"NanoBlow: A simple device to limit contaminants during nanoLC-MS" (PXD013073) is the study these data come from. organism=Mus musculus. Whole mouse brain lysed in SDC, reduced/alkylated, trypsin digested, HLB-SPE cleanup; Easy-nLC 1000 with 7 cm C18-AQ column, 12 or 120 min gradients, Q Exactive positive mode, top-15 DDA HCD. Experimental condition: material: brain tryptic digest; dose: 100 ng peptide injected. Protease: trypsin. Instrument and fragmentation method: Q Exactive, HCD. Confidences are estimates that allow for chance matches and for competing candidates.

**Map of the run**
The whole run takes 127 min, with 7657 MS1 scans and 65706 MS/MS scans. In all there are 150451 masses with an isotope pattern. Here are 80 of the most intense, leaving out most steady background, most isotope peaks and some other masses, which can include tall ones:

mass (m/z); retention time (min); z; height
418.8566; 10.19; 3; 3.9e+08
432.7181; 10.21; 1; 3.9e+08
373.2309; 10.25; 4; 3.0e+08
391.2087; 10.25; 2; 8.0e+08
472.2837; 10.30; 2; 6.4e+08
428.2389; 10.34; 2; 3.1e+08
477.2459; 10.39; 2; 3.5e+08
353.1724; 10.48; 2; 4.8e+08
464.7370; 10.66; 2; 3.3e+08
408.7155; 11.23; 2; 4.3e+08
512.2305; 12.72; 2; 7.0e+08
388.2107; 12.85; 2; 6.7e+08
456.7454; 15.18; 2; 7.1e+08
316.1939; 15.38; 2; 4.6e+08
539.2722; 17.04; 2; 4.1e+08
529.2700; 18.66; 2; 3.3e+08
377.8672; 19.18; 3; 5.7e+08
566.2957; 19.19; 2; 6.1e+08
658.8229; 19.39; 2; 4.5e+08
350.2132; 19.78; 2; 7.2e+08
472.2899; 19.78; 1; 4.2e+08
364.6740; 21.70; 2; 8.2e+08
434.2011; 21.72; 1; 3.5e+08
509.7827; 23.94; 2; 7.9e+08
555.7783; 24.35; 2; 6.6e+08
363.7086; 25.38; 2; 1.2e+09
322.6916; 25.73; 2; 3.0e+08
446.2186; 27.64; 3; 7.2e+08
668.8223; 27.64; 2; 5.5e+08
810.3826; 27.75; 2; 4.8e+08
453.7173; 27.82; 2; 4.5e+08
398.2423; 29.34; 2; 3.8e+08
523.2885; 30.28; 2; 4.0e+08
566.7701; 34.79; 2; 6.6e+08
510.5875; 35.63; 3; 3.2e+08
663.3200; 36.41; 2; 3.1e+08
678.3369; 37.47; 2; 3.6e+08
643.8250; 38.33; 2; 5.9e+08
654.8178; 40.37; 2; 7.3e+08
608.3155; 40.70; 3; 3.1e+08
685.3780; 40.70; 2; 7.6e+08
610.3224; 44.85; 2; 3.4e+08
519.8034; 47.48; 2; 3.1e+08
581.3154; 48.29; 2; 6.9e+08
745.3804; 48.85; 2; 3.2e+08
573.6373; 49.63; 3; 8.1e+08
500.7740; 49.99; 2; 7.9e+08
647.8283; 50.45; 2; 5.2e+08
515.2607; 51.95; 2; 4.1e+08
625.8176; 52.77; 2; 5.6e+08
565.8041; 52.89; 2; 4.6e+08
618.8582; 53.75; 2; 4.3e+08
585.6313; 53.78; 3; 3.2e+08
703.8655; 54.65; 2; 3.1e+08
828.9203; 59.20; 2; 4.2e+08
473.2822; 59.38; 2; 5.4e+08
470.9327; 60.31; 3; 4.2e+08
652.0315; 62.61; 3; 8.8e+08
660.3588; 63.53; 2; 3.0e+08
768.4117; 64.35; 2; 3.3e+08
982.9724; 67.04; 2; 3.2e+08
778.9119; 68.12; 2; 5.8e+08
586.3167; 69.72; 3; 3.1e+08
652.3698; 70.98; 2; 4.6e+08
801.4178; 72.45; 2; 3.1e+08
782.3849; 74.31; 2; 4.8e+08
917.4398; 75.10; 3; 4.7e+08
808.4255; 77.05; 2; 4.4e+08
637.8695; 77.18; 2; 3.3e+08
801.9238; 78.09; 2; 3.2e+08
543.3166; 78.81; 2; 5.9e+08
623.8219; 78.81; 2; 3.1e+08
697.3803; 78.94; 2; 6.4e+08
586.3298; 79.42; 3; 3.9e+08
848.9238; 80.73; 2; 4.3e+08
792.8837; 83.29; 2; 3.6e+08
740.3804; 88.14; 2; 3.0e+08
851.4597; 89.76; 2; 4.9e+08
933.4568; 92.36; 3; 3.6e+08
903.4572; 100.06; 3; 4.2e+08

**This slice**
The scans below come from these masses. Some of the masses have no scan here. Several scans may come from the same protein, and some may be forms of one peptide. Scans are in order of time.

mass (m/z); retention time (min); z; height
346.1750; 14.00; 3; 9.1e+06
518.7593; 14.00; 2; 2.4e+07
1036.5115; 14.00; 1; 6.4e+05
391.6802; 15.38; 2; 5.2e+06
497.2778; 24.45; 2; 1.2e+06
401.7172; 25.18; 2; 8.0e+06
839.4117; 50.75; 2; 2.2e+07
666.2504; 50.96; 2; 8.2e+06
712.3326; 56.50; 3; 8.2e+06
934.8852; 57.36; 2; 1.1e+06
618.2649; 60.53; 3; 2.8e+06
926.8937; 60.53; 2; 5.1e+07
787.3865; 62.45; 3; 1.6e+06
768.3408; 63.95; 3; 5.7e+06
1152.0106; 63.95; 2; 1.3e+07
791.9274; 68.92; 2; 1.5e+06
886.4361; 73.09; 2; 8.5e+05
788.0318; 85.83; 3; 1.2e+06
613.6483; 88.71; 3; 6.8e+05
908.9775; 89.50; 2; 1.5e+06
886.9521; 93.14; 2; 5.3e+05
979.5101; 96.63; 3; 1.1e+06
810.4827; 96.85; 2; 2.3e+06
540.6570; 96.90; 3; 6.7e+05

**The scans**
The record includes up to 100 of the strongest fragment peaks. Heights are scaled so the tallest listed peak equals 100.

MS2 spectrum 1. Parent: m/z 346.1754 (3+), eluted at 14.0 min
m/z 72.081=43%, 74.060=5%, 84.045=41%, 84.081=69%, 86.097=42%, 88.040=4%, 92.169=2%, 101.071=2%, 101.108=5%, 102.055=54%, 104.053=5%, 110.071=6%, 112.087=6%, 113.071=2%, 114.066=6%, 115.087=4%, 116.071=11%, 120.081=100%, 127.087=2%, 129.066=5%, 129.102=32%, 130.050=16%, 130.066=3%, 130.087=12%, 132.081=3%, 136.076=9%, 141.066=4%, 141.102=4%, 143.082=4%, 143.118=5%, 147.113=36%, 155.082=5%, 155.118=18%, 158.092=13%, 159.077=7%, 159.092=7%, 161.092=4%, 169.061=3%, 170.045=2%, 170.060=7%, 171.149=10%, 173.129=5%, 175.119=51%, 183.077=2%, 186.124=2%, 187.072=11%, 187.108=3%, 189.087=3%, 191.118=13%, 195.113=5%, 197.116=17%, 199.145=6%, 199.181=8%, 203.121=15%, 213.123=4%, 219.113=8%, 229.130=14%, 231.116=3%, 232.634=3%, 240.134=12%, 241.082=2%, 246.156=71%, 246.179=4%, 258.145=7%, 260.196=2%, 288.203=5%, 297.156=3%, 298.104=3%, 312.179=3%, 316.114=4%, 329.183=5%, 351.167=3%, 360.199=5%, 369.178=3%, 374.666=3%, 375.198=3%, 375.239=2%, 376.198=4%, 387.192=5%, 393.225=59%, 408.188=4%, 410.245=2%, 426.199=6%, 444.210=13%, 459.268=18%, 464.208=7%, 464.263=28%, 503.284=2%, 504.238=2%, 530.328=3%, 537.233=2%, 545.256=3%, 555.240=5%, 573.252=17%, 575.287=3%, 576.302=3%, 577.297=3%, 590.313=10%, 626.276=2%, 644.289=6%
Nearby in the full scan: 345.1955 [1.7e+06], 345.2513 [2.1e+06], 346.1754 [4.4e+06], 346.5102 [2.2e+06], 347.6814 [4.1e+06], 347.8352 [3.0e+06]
Shortlist:
1. KEEGEAFAR (0.99)
Source protein: Ras-related protein Rab-2A (Rab2a, P53994)
What each peak is:
84.045: Imm-E-H2O
84.081: Imm-K-NH3
101.108: a1
102.055: Imm-E
112.087: Imm-R-NH3
120.081: Imm-F
158.092: y1-NH3
175.119: y1
197.116: y3++
229.130: y2-NH3
232.634: y4++
240.134: b2-H2O
246.156: y2
258.145: b2
297.156: y5++
298.104: int EEG-H2O
316.114: int EEG
369.178: b3-H2O
376.198: y3-NH3
387.192: b3
393.225: y3
426.199: b4-H2O
444.210: b4
464.263: y4
545.256: a5
555.240: b5-H2O
573.252: b5
626.276: b6-H2O
644.289: b6

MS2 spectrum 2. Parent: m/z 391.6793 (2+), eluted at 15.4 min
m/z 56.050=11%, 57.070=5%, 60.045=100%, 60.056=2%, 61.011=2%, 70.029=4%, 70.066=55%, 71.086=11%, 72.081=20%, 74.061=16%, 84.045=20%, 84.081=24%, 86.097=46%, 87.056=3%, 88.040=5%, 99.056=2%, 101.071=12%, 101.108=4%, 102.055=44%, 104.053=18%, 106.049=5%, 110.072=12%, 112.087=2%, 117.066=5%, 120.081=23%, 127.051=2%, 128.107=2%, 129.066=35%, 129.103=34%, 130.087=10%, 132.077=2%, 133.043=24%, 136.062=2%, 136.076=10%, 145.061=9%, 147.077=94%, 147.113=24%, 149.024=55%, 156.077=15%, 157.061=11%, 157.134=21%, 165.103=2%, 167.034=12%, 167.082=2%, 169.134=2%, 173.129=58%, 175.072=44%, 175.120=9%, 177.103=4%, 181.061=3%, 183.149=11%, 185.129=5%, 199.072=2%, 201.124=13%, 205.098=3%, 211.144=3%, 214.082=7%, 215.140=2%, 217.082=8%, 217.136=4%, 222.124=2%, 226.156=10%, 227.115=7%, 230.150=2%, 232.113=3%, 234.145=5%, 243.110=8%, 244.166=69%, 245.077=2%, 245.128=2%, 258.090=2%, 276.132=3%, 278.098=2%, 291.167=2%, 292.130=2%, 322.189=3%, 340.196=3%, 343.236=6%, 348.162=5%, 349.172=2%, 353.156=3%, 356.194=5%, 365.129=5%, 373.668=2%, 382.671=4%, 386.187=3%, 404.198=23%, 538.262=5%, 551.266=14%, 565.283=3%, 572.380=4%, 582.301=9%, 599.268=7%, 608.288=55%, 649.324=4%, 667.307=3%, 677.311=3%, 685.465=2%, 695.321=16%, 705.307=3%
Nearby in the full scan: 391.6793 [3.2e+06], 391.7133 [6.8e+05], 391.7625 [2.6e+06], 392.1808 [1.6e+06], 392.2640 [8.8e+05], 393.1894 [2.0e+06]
Shortlist:
1. SSGFC[+57.0215]PK (0.99)
Source protein: Choline transporter-like protein 1 (Slc44a1, Q6X893)
What each peak is:
60.045: a1
70.066: Imm-P
84.081: Imm-K-NH3
101.108: Imm-K
117.066: int SG-CO
120.081: Imm-F
127.051: int SG-H2O
129.103: y1-H2O
130.087: y1-NH3
133.043: Imm-C(cam)
145.061: int SG
147.077: a2
147.113: y1
157.061: b2-H2O
175.072: b2
177.103: int GF-CO
205.098: int GF
214.082: b3-H2O
226.156: y2-H2O
244.166: y2
258.090: int C[+57.0215]P
292.130: int SGF
348.162: y6++
365.129: int GFC[+57.0215]
382.671: precursor-H2O++
386.187: y3-H2O
404.198: y3
551.266: y4
608.288: y5
677.311: y6-H2O
695.321: y6

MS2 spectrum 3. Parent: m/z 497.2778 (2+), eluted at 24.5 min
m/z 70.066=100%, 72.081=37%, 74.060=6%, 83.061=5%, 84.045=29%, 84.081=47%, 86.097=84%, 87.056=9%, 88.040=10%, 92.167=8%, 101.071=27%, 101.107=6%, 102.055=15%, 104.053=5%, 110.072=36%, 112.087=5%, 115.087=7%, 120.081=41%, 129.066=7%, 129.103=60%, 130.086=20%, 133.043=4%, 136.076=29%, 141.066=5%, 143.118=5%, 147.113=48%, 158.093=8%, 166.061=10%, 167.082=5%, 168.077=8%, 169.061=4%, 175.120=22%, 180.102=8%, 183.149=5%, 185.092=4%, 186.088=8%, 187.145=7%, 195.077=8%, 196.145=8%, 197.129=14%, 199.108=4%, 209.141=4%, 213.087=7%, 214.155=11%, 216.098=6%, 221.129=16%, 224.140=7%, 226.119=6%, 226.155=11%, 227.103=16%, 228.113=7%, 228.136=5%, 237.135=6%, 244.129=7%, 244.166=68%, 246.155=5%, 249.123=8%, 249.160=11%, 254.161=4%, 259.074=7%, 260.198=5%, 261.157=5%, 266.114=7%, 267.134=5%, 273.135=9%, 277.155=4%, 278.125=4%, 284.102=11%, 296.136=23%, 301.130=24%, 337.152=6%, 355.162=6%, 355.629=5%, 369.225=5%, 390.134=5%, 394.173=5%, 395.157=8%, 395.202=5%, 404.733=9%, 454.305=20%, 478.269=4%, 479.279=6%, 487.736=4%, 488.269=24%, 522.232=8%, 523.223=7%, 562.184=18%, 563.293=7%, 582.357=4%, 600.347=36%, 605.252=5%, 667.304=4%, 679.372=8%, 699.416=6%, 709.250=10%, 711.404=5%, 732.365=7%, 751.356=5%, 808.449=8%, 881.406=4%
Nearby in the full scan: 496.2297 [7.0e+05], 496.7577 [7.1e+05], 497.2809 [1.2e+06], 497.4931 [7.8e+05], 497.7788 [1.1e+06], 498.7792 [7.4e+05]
Shortlist:
1. QGPEQPLPK (0.99)
Source protein: Tectonin beta-propeller repeat-containing protein 1 (Tecpr1, Q80VP0)
What each peak is:
70.066: Imm-P
84.045: Imm-E-H2O
84.081: Imm-K-NH3
86.097: Imm-L/I
101.071: a1
101.107: Imm-K
102.055: Imm-E
129.103: y1-H2O
130.086: y1-NH3
147.113: y1
158.093: a2
168.077: b2-H2O
169.061: b2-NH3
186.088: b2
226.155: y2-H2O
244.166: y2
266.114: b3-NH3
337.152: int PEQ-H2O
355.162: int PEQ
394.173: b4-H2O
395.157: b4-NH3
404.733: y7++
454.305: y4
488.269: precursor-H2O++
522.232: b5-H2O
523.223: b5-NH3
582.357: y5
711.404: y6
732.365: b7-H2O
808.449: y7

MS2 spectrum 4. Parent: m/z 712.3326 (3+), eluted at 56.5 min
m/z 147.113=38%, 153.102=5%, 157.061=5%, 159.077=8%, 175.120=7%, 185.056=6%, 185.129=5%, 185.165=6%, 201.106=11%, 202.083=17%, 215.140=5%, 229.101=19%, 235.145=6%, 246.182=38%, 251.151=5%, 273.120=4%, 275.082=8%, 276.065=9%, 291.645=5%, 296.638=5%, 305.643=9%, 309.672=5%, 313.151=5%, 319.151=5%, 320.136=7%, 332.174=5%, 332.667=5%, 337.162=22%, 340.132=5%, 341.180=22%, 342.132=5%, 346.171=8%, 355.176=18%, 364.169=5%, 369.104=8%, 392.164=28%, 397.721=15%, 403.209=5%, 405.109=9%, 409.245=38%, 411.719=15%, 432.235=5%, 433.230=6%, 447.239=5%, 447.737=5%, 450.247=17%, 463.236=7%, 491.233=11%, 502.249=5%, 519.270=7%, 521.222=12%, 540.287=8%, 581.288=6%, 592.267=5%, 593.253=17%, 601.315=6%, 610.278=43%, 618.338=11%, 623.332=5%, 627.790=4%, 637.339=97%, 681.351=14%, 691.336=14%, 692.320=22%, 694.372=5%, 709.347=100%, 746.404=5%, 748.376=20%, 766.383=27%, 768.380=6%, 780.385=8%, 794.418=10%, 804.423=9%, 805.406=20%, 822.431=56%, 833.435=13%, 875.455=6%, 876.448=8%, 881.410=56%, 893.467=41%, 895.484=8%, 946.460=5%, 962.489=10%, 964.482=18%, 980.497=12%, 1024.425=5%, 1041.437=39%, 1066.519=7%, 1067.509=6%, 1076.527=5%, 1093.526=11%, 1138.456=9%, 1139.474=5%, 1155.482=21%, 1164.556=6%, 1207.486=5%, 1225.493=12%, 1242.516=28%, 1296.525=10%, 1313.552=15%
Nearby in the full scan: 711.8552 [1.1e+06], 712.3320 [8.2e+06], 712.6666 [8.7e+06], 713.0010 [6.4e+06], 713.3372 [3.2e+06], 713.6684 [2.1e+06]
Shortlist:
1. QAHLC[+57.0215]VLASNC[+57.0215]DEPMYVK (0.99)
Source protein: Small ribosomal subunit protein eS12 (Rps12, P63323)
What each peak is:
147.113: y1
159.077: int AS
185.129: int LA
201.106: int PM-CO
202.083: int SN
229.101: int PM
246.182: y2
251.151: int HL
273.120: int ASN
275.082: int NC[+57.0215]
276.065: int C[+57.0215]D
296.638: b5-H2O++
305.643: b5++
319.151: b3-H2O
320.136: b3-NH3
337.162: b3
342.132: int DEP
346.171: b6-H2O++
355.176: b6++
392.164: int PMY
403.209: b7-NH3++
405.109: int C[+57.0215]DE
409.245: y3
411.719: b7++
432.235: b4-H2O
447.239: b8++
447.737: b8++ M+1
450.247: b4
491.233: int PMYV
521.222: y8++
540.287: y4
592.267: b5-H2O
593.253: b5-NH3
610.278: b5
627.790: b11++
637.339: y5
681.351: a6
691.336: b6-H2O
692.320: b6-NH3
709.347: b6
748.376: y6-H2O
766.383: y6
804.423: b7-H2O
805.406: b7-NH3
822.431: b7
875.455: b8-H2O
876.448: b8-NH3
881.410: y7
893.467: b8
962.489: b9-H2O
980.497: b9
1041.437: y8
1076.527: b10-H2O
1138.456: y9-NH3
1155.482: y9
1225.493: y10-NH3
1242.516: y10
1296.525: y11-NH3
1313.552: y11

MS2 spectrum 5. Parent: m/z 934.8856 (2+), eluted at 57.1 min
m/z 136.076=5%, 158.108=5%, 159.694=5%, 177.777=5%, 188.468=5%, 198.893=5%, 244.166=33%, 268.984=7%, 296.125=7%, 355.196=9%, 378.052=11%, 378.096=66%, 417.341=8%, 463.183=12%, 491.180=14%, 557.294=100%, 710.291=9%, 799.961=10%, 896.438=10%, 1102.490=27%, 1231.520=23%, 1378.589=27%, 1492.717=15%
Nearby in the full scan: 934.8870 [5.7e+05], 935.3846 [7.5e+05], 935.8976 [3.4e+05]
Shortlist:
1. DDM[+15.9949]IFEDC[+57.0215]GNVPSEPK (0.90)
Source protein: Sodium/potassium-transporting ATPase subunit beta-1 (Atp1b1, P14094)
What each peak is:
244.166: y2
355.196: y3-H2O
378.096: b3
463.183: a4
491.180: b4
557.294: y5
1102.490: y10
1231.520: y11
1378.589: y12

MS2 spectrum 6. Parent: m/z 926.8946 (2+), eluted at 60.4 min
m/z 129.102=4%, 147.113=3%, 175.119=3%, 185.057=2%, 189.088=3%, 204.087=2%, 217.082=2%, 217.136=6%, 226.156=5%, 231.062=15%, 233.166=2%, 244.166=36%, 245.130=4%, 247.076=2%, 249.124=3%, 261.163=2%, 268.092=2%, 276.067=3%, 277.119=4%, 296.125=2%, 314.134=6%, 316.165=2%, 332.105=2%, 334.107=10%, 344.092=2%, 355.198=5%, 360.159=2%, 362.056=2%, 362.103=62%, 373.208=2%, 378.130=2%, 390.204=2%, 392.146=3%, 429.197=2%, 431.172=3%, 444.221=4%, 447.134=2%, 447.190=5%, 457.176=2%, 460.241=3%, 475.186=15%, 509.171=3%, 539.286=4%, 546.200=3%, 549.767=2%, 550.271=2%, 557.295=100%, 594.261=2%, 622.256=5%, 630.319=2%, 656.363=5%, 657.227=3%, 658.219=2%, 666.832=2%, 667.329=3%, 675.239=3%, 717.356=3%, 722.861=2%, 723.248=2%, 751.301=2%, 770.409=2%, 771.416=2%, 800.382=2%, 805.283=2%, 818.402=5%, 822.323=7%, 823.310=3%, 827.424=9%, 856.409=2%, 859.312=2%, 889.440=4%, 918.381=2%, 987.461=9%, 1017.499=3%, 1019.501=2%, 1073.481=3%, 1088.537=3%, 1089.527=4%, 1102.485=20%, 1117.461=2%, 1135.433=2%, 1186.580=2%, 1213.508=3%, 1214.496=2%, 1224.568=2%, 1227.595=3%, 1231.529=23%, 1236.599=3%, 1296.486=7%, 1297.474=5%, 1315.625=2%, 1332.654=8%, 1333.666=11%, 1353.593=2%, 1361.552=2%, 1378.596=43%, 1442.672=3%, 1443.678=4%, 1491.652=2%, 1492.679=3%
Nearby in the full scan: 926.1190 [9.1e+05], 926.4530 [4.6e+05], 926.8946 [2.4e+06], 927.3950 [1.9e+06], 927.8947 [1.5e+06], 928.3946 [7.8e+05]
Compared with scan 5, this peptide measures about 15.98 Da lighter. Recurring here: scan 5's y2, y5, y10, y11 and y12.
Shortlist:
1. DDMIFEDC[+57.0215]GNVPSEPK (0.99)
Source protein: Sodium/potassium-transporting ATPase subunit beta-1 (Atp1b1, P14094)
What each peak is:
129.102: y1-H2O
147.113: y1
189.088: int SE-CO
217.082: int SE
226.156: y2-H2O
231.062: b2
233.166: int IF-CO
244.166: y2
247.076: int DM
249.124: int FE-CO
261.163: int IF
276.067: int DC[+57.0215]
277.119: int FE
296.125: int PSE-H2O
314.134: int PSE
332.105: int C[+57.0215]GN
334.107: a3
344.092: b3-H2O
355.198: y3-H2O
360.159: int DMI
362.103: b3
373.208: y3
390.204: int IFE
392.146: int FED
431.172: int C[+57.0215]GNV
447.190: a4
457.176: b4-H2O
460.241: y4
475.186: b4
539.286: y5-H2O
557.295: y5
594.261: a5
622.256: b5
656.363: y6
751.301: b6
770.409: y7
771.416: y7 M+1
827.424: y8
918.381: precursor-NH3++
987.461: y9
1102.485: y10
1213.508: y11-H2O
1214.496: y11-NH3
1231.529: y11
1296.486: b11
1378.596: y12

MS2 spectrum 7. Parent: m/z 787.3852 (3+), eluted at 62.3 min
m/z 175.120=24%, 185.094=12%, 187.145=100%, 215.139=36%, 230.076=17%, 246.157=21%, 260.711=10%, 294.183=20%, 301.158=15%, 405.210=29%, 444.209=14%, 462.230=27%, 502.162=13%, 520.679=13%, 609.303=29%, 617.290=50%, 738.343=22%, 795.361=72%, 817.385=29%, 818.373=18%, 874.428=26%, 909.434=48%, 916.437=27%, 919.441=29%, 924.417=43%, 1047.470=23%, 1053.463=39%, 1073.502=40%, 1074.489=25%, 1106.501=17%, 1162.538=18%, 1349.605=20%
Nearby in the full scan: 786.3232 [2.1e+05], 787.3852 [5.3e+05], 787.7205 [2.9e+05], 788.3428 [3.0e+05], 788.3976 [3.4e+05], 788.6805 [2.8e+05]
Shortlist:
1. TLDNVAIAEEEKMEAVPDTER (0.90)
Source protein: (E3-independent) E2 ubiquitin-conjugating enzyme UBE2O (Ube2o, Q6ZPJ3)
What each peak is:
175.120: y1
187.145: a2
215.139: b2
230.076: int DN
405.210: y3
444.209: b4
617.290: y5
909.434: y16++
916.437: y8
1047.470: y9
1073.502: y19++

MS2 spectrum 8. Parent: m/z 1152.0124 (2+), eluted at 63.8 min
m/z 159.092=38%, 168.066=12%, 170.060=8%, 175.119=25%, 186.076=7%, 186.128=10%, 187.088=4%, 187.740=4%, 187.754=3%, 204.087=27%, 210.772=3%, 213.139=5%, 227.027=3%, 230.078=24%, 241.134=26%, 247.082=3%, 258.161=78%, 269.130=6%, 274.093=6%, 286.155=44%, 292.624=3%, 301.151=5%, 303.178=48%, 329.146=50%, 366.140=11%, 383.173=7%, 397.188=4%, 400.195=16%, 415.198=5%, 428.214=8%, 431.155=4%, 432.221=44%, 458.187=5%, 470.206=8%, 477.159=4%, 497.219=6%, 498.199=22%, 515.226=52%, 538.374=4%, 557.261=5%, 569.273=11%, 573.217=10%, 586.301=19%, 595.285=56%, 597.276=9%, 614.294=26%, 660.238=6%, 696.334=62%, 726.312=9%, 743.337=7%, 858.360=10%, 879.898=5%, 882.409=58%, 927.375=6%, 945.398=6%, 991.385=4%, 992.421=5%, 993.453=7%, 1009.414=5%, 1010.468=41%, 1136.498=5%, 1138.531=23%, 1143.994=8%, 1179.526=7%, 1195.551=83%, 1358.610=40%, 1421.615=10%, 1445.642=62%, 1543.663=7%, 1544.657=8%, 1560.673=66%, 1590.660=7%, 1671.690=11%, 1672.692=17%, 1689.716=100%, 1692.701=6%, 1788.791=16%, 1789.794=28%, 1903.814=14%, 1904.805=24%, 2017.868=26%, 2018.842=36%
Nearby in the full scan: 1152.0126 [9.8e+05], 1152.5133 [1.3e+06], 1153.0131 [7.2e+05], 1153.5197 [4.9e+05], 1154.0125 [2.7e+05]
Shortlist:
1. WVNDVEDSYGQQWTYEQR (0.99)
Source protein: Sodium/potassium-transporting ATPase subunit alpha-1 (Atp1a1, Q8VDN2)
What each peak is:
159.092: Imm-W
175.119: y1
230.078: int ND
258.161: a2
286.155: b2
303.178: y2
329.146: int VND
383.173: b3-NH3
400.195: b3
415.198: y3-NH3
428.214: int VNDV
432.221: y3
458.187: int NDVE
497.219: b4-H2O
498.199: b4-NH3
515.226: b4
586.301: a5
595.285: y4
614.294: b5
696.334: y5
726.312: b6-NH3
743.337: b6
858.360: b7
882.409: y6
945.398: b8
993.453: y7-NH3
1010.468: y7
1138.531: y8
1195.551: y9
1358.610: y10
1445.642: y11
1543.663: y12-NH3
1544.657: y12-NH3 M+1
1560.673: y12
1590.660: b13-NH3
1671.690: y13-H2O
1672.692: y13-NH3
1689.716: y13
1788.791: y14
1789.794: y14 M+1
1903.814: y15
1904.805: y15 M+1
2017.868: y16

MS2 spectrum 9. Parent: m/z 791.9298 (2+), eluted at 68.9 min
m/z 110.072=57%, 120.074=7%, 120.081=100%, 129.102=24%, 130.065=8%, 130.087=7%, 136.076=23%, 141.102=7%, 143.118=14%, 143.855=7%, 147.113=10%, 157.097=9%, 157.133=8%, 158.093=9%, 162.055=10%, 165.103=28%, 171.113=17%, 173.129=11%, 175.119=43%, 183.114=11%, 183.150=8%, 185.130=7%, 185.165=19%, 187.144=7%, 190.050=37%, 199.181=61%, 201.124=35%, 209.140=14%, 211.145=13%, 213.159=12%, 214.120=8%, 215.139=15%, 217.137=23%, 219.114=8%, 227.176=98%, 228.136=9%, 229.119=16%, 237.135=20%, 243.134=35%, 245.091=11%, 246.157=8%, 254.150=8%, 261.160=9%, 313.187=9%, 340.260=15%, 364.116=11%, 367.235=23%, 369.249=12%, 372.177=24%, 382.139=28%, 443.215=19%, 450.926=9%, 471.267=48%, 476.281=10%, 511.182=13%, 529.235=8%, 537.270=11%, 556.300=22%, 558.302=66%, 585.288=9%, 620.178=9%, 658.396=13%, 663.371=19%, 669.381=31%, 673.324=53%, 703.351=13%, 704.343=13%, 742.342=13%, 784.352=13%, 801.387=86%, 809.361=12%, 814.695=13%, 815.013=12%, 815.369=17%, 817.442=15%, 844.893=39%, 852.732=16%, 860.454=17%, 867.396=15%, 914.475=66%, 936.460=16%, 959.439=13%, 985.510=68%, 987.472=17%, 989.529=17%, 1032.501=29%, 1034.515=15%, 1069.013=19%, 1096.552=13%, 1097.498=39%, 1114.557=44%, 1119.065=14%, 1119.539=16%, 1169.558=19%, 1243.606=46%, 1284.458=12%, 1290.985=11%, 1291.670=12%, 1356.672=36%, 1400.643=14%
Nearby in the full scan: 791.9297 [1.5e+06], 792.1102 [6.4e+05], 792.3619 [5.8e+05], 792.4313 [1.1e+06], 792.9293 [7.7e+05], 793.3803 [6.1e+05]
Shortlist:
1. LLLEEALQDSPQAR (0.99)
Source protein: DCC-interacting protein 13-beta (Appl2, Q8K3G9)
What each peak is:
158.093: y1-NH3
175.119: y1
199.181: a2
227.176: b2
246.157: y2
313.187: int ALQ
340.260: b3
372.177: int LEE
443.215: int LEEA
471.267: y4
558.302: y5
669.381: b6
673.324: y6
784.352: y7-NH3
801.387: y7
914.475: y8
985.510: y9
1096.552: y10-H2O
1114.557: y10
1243.606: y11
1356.672: y12

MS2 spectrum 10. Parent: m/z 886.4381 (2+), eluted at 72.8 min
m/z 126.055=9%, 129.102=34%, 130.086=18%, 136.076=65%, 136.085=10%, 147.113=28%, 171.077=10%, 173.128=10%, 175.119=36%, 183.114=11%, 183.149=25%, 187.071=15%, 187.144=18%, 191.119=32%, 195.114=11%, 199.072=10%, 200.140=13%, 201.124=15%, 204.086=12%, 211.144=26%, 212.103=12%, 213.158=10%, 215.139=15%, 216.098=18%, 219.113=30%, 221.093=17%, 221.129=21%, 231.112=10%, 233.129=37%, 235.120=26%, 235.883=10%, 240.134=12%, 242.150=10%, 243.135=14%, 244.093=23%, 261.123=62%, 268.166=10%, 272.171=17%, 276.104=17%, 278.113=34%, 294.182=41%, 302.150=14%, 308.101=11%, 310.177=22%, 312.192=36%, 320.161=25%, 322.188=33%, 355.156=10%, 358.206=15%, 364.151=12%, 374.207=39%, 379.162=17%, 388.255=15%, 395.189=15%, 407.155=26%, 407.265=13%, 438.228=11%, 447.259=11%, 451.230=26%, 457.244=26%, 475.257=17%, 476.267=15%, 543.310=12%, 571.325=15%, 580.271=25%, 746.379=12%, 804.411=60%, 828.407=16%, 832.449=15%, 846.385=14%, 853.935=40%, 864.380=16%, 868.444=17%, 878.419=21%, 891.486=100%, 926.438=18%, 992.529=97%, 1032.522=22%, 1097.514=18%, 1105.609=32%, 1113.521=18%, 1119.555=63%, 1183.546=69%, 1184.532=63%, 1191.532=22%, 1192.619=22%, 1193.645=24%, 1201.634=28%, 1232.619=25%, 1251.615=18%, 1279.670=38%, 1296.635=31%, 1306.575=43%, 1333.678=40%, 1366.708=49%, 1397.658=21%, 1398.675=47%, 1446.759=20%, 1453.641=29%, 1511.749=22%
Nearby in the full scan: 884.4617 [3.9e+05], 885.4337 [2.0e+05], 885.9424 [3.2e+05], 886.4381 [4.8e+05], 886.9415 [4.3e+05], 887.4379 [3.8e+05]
Shortlist:
1. YPLTISQM[+15.9949]QIEEFR with an M+1 precursor (0.85)
2. something else (0.15)
Source protein: Carbonic anhydrase-related protein (Ca8, P28651)
What each peak is:
136.076: Imm-Y
175.119: y1
233.129: a2
261.123: b2
294.182: int PLT-H2O
312.192: int PLT
322.188: y2
374.207: b3
447.259: a4
451.230: y3
457.244: b4-H2O
475.257: b4
580.271: y4
804.411: y13++
1183.546: y9
1296.635: y10
1333.678: y11-CH4SO
1397.658: y11
1446.759: y12-CH4SO

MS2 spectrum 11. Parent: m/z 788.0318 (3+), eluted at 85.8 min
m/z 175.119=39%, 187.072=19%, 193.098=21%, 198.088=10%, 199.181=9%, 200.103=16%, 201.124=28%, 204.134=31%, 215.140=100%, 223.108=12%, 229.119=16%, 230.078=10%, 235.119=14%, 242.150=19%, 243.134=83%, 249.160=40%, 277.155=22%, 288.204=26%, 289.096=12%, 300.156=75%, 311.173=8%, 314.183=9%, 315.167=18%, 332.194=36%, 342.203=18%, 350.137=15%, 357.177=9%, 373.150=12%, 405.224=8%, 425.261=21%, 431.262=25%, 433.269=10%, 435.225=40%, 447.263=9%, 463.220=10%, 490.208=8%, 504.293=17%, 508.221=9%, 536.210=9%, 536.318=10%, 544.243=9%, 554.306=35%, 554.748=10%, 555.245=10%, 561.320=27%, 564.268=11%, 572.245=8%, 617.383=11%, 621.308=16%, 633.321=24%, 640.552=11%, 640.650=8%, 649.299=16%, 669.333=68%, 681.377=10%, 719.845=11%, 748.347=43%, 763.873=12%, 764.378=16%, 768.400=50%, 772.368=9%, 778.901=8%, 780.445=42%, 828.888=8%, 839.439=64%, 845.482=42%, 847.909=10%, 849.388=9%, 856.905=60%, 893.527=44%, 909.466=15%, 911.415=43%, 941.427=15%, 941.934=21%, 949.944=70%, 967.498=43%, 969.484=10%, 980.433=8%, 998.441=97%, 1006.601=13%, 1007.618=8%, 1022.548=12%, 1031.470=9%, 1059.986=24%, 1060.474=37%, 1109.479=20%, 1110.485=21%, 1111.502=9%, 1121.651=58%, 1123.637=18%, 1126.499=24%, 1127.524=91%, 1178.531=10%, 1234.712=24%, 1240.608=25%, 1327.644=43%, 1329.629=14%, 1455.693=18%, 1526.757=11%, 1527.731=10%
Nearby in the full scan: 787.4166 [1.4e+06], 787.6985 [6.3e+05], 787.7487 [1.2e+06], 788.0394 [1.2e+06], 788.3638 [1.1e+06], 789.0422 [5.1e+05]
Shortlist:
1. LEGYWGEAQSLC[+57.0215]QAVDEHLR with an M+1 precursor (0.90)
Source protein: Neurabin-2 (Ppp1r9b, Q6R891)
What each peak is:
175.119: y1
187.072: int EG
200.103: int AQ
201.124: int SL
215.140: a2
243.134: b2
288.204: y2
289.096: int C[+57.0215]Q
300.156: b3
350.137: int EGY
373.150: int WGE
425.261: y3
435.225: a4
463.220: b4
554.306: y4
564.268: y9++
621.308: a5
649.299: b5
669.333: y5
719.845: y12-NH3++
763.873: y13++
764.378: y13++ M+1
768.400: y6
839.439: y7
856.905: y15++
941.427: y16-NH3++
941.934: y16-NH3++ M+1
949.944: y16++
967.498: y8
1031.470: y17++
1059.986: y18++
1127.524: y9
1240.608: y10
1327.644: y11
1455.693: y12

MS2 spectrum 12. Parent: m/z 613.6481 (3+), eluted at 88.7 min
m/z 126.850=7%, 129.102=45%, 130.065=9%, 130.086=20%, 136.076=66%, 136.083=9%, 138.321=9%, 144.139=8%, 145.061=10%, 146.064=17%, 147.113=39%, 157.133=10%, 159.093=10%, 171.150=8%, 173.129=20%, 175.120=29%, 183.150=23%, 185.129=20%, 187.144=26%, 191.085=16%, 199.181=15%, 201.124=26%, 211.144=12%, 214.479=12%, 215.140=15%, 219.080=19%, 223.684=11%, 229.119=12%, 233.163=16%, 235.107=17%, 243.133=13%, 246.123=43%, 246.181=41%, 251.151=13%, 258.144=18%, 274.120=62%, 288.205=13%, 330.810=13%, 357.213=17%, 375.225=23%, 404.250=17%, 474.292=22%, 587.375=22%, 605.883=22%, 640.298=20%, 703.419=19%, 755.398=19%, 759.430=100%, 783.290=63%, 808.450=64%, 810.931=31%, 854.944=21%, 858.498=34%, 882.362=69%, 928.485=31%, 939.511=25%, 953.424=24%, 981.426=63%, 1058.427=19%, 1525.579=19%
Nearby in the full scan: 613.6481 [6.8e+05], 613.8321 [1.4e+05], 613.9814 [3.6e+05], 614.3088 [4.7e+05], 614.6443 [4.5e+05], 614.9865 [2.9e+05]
Shortlist:
1. MSINAEDVVVGDLVEVK plus a sodium ion in place of a proton (+21.982 Da), site not determined (0.90)
Source protein: Sodium/potassium-transporting ATPase subunit alpha-1 (Atp1a1, Q8VDN2)
What each peak is:
129.102: y1-H2O
130.086: y1-NH3
147.113: y1
191.085: a2
219.080: b2
246.181: y2
357.213: y3-H2O
375.225: y3
474.292: y4
587.375: y5
759.430: y7
783.290: b7
810.931: y15++
858.498: y8
882.362: b8
981.426: b9

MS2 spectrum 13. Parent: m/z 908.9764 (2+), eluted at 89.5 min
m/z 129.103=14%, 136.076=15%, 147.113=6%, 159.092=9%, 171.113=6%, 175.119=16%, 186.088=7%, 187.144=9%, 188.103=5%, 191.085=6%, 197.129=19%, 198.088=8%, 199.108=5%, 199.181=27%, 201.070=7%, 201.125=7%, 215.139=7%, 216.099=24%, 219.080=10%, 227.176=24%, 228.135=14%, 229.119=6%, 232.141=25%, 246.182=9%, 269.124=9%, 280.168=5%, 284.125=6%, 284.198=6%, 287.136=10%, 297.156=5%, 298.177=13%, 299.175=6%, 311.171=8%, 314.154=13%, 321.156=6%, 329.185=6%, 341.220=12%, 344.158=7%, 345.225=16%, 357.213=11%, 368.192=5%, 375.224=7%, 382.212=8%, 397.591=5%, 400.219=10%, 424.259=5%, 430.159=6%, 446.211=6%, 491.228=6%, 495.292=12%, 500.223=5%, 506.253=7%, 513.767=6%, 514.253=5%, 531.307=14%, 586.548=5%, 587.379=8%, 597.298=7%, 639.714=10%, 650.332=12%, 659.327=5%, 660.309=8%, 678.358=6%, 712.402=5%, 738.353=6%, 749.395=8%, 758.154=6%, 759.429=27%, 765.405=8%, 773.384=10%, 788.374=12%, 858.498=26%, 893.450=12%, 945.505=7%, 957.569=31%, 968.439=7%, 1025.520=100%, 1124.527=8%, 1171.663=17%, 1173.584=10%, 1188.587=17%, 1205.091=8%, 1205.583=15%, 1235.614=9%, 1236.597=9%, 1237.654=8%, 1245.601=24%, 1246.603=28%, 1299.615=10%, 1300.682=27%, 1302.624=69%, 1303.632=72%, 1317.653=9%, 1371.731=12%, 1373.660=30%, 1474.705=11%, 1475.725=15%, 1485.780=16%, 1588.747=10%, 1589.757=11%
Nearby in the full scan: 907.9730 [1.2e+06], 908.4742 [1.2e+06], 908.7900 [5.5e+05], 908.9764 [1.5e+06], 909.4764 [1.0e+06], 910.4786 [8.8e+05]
Relative to scan 12, this peptide measures about 21.98 Da lighter. Shared peaks include that scan's b2, y1, y2, y3, y5, y7 and y8.
Shortlist:
1. MSINAEDVVVGDLVEVK (0.99)
Source protein: Sodium/potassium-transporting ATPase subunit alpha-1 (Atp1a1, Q8VDN2)
What each peak is:
129.103: y1-H2O
147.113: y1
191.085: a2
201.070: b2-H2O
219.080: b2
246.182: y2
314.154: b3-H2O
357.213: y3-H2O
375.224: y3
446.211: b4
500.223: b5-NH3
587.379: y5
759.429: y7
858.498: y8
957.569: y9
1171.663: y11
1300.682: y12
1371.731: y13
1485.780: y14

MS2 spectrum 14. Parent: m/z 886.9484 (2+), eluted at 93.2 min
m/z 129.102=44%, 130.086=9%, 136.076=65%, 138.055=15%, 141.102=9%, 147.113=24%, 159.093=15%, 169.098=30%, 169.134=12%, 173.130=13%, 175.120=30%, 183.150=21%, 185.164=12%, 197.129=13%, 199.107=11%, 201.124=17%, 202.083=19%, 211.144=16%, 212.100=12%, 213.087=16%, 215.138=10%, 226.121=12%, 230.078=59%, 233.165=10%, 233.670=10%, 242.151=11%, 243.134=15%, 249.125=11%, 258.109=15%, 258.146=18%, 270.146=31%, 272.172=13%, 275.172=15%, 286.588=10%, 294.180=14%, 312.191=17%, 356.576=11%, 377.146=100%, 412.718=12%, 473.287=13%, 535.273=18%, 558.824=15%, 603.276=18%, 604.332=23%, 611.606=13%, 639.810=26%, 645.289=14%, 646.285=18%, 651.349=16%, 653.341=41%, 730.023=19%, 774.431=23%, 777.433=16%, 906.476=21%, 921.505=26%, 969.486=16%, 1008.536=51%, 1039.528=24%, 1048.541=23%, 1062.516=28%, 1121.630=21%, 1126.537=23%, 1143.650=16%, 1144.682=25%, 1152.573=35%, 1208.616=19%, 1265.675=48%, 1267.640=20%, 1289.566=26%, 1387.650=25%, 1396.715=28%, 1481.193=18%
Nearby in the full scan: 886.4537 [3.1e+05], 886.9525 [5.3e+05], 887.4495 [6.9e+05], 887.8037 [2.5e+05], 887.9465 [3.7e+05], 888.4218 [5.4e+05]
Shortlist:
1. NDFMGSLSFGISELQK (0.90)
Source protein: Protein kinase C beta type (Prkcb, P68404)
What each peak is:
129.102: y1-H2O
130.086: y1-NH3
147.113: y1
202.083: a2
230.078: b2
258.146: y2-NH3
275.172: y2
377.146: b3
604.332: y5
774.431: y7
921.505: y8
1008.536: y9
1121.630: y10
1265.675: y12
1396.715: y13

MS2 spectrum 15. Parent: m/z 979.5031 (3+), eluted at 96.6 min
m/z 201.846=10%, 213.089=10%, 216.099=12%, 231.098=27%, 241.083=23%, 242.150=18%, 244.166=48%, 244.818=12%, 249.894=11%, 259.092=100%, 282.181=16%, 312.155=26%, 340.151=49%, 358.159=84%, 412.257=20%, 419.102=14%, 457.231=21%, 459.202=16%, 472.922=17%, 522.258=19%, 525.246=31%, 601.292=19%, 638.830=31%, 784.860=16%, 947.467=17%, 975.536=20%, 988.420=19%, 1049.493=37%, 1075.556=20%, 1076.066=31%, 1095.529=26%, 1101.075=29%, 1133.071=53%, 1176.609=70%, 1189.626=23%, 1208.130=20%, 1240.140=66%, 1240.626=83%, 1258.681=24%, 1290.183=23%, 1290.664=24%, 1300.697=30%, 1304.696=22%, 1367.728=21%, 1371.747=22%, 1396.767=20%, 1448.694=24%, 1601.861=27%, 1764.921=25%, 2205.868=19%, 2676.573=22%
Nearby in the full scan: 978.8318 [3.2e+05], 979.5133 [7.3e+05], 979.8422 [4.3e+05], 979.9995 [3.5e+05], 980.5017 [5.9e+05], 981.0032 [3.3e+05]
Shortlist:
1. EEVVTIDTWM[+15.9949]QGLLKPTC[+57.0215]LYGQLPK with an M+1 precursor (0.90)
Source protein: Glutathione S-transferase P 1 (Gstp1, P19157) (or a close relative)
What each peak is:
231.098: a2
241.083: b2-H2O
242.150: int QL
244.166: y2
259.092: b2
340.151: b3-H2O
358.159: b3
412.257: int QGLL
457.231: b4
1075.556: y18++
1076.066: y18++ M+1
1101.075: y19-CH4SO++
1133.071: y19++
1176.609: y10
1189.626: y20++
1240.140: y21++
1304.696: y11

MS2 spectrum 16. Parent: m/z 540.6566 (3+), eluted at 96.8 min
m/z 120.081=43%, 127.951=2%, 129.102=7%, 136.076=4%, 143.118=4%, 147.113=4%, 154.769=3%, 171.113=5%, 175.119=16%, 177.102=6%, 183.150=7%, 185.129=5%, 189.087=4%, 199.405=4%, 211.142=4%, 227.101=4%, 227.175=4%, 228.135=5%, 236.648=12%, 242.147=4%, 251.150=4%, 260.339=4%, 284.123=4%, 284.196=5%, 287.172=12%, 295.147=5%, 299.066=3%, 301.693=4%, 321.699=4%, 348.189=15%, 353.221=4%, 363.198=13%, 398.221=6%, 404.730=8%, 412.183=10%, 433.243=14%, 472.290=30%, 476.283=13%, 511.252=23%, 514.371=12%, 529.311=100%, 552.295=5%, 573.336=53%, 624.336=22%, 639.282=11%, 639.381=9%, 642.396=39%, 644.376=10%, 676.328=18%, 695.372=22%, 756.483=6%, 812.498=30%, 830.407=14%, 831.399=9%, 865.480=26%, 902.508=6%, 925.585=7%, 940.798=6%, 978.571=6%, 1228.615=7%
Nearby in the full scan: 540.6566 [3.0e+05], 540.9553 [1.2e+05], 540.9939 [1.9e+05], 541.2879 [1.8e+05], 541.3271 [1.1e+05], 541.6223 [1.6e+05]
Shortlist:
1. PEGGAVLALGLLGPVTR (0.90)
Source protein: Intercellular adhesion molecule 5 (Icam5, Q60625)
What each peak is:
143.118: int AV-CO
171.113: int AV
175.119: y1
185.129: int LA
227.101: b2
227.175: int LL
228.135: y4-NH3++
236.648: y4++
284.123: b3
284.196: int AVL
321.699: y6++
412.183: b5
472.290: y4
511.252: b6
529.311: y5
624.336: b7
642.396: y6
695.372: b8
812.498: y8
865.480: b10
925.585: y9
978.571: b11

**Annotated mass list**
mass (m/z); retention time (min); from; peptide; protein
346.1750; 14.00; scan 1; KEEGEAFAR; Rab2a
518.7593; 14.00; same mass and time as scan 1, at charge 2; KEEGEAFAR; Rab2a
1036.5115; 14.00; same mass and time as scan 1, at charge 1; KEEGEAFAR; Rab2a
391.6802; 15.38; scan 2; SSGFC[+57.0215]PK; Slc44a1
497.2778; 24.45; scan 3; QGPEQPLPK; Tecpr1
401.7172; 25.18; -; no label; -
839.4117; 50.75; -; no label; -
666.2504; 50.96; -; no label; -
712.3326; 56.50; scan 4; QAHLC[+57.0215]VLASNC[+57.0215]DEPMYVK; Rps12
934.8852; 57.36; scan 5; DDM[+15.9949]IFEDC[+57.0215]GNVPSEPK; Atp1b1
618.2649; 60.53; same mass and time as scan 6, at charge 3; DDMIFEDC[+57.0215]GNVPSEPK; Atp1b1
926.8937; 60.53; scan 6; DDMIFEDC[+57.0215]GNVPSEPK; Atp1b1
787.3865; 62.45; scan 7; TLDNVAIAEEEKMEAVPDTER; Ube2o
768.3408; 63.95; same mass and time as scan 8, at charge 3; WVNDVEDSYGQQWTYEQR; Atp1a1
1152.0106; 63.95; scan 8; WVNDVEDSYGQQWTYEQR; Atp1a1
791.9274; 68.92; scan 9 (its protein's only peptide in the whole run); LLLEEALQDSPQAR; Appl2 (rests on one peptide)
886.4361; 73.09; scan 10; YPLTISQM[+15.9949]QIEEFR with an M+1 precursor; Ca8
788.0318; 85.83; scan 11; LEGYWGEAQSLC[+57.0215]QAVDEHLR with an M+1 precursor; Ppp1r9b
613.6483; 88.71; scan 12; MSINAEDVVVGDLVEVK + a sodium ion in place of a proton (+21.982 Da) (site open); Atp1a1
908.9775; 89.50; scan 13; MSINAEDVVVGDLVEVK; Atp1a1
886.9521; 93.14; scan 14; NDFMGSLSFGISELQK; Prkcb
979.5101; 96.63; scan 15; EEVVTIDTWM[+15.9949]QGLLKPTC[+57.0215]LYGQLPK with an M+1 precursor; Gstp1 (or a close relative)
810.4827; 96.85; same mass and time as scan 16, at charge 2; PEGGAVLALGLLGPVTR; Icam5
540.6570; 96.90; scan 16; PEGGAVLALGLLGPVTR; Icam5

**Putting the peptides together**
- Scans 8, 12 and 13: 2 peptides of Sodium/potassium-transporting ATPase subunit alpha-1 (Atp1a1, Q8VDN2). These scans cover residues 178-194 and 894-911 of its 1023 residues.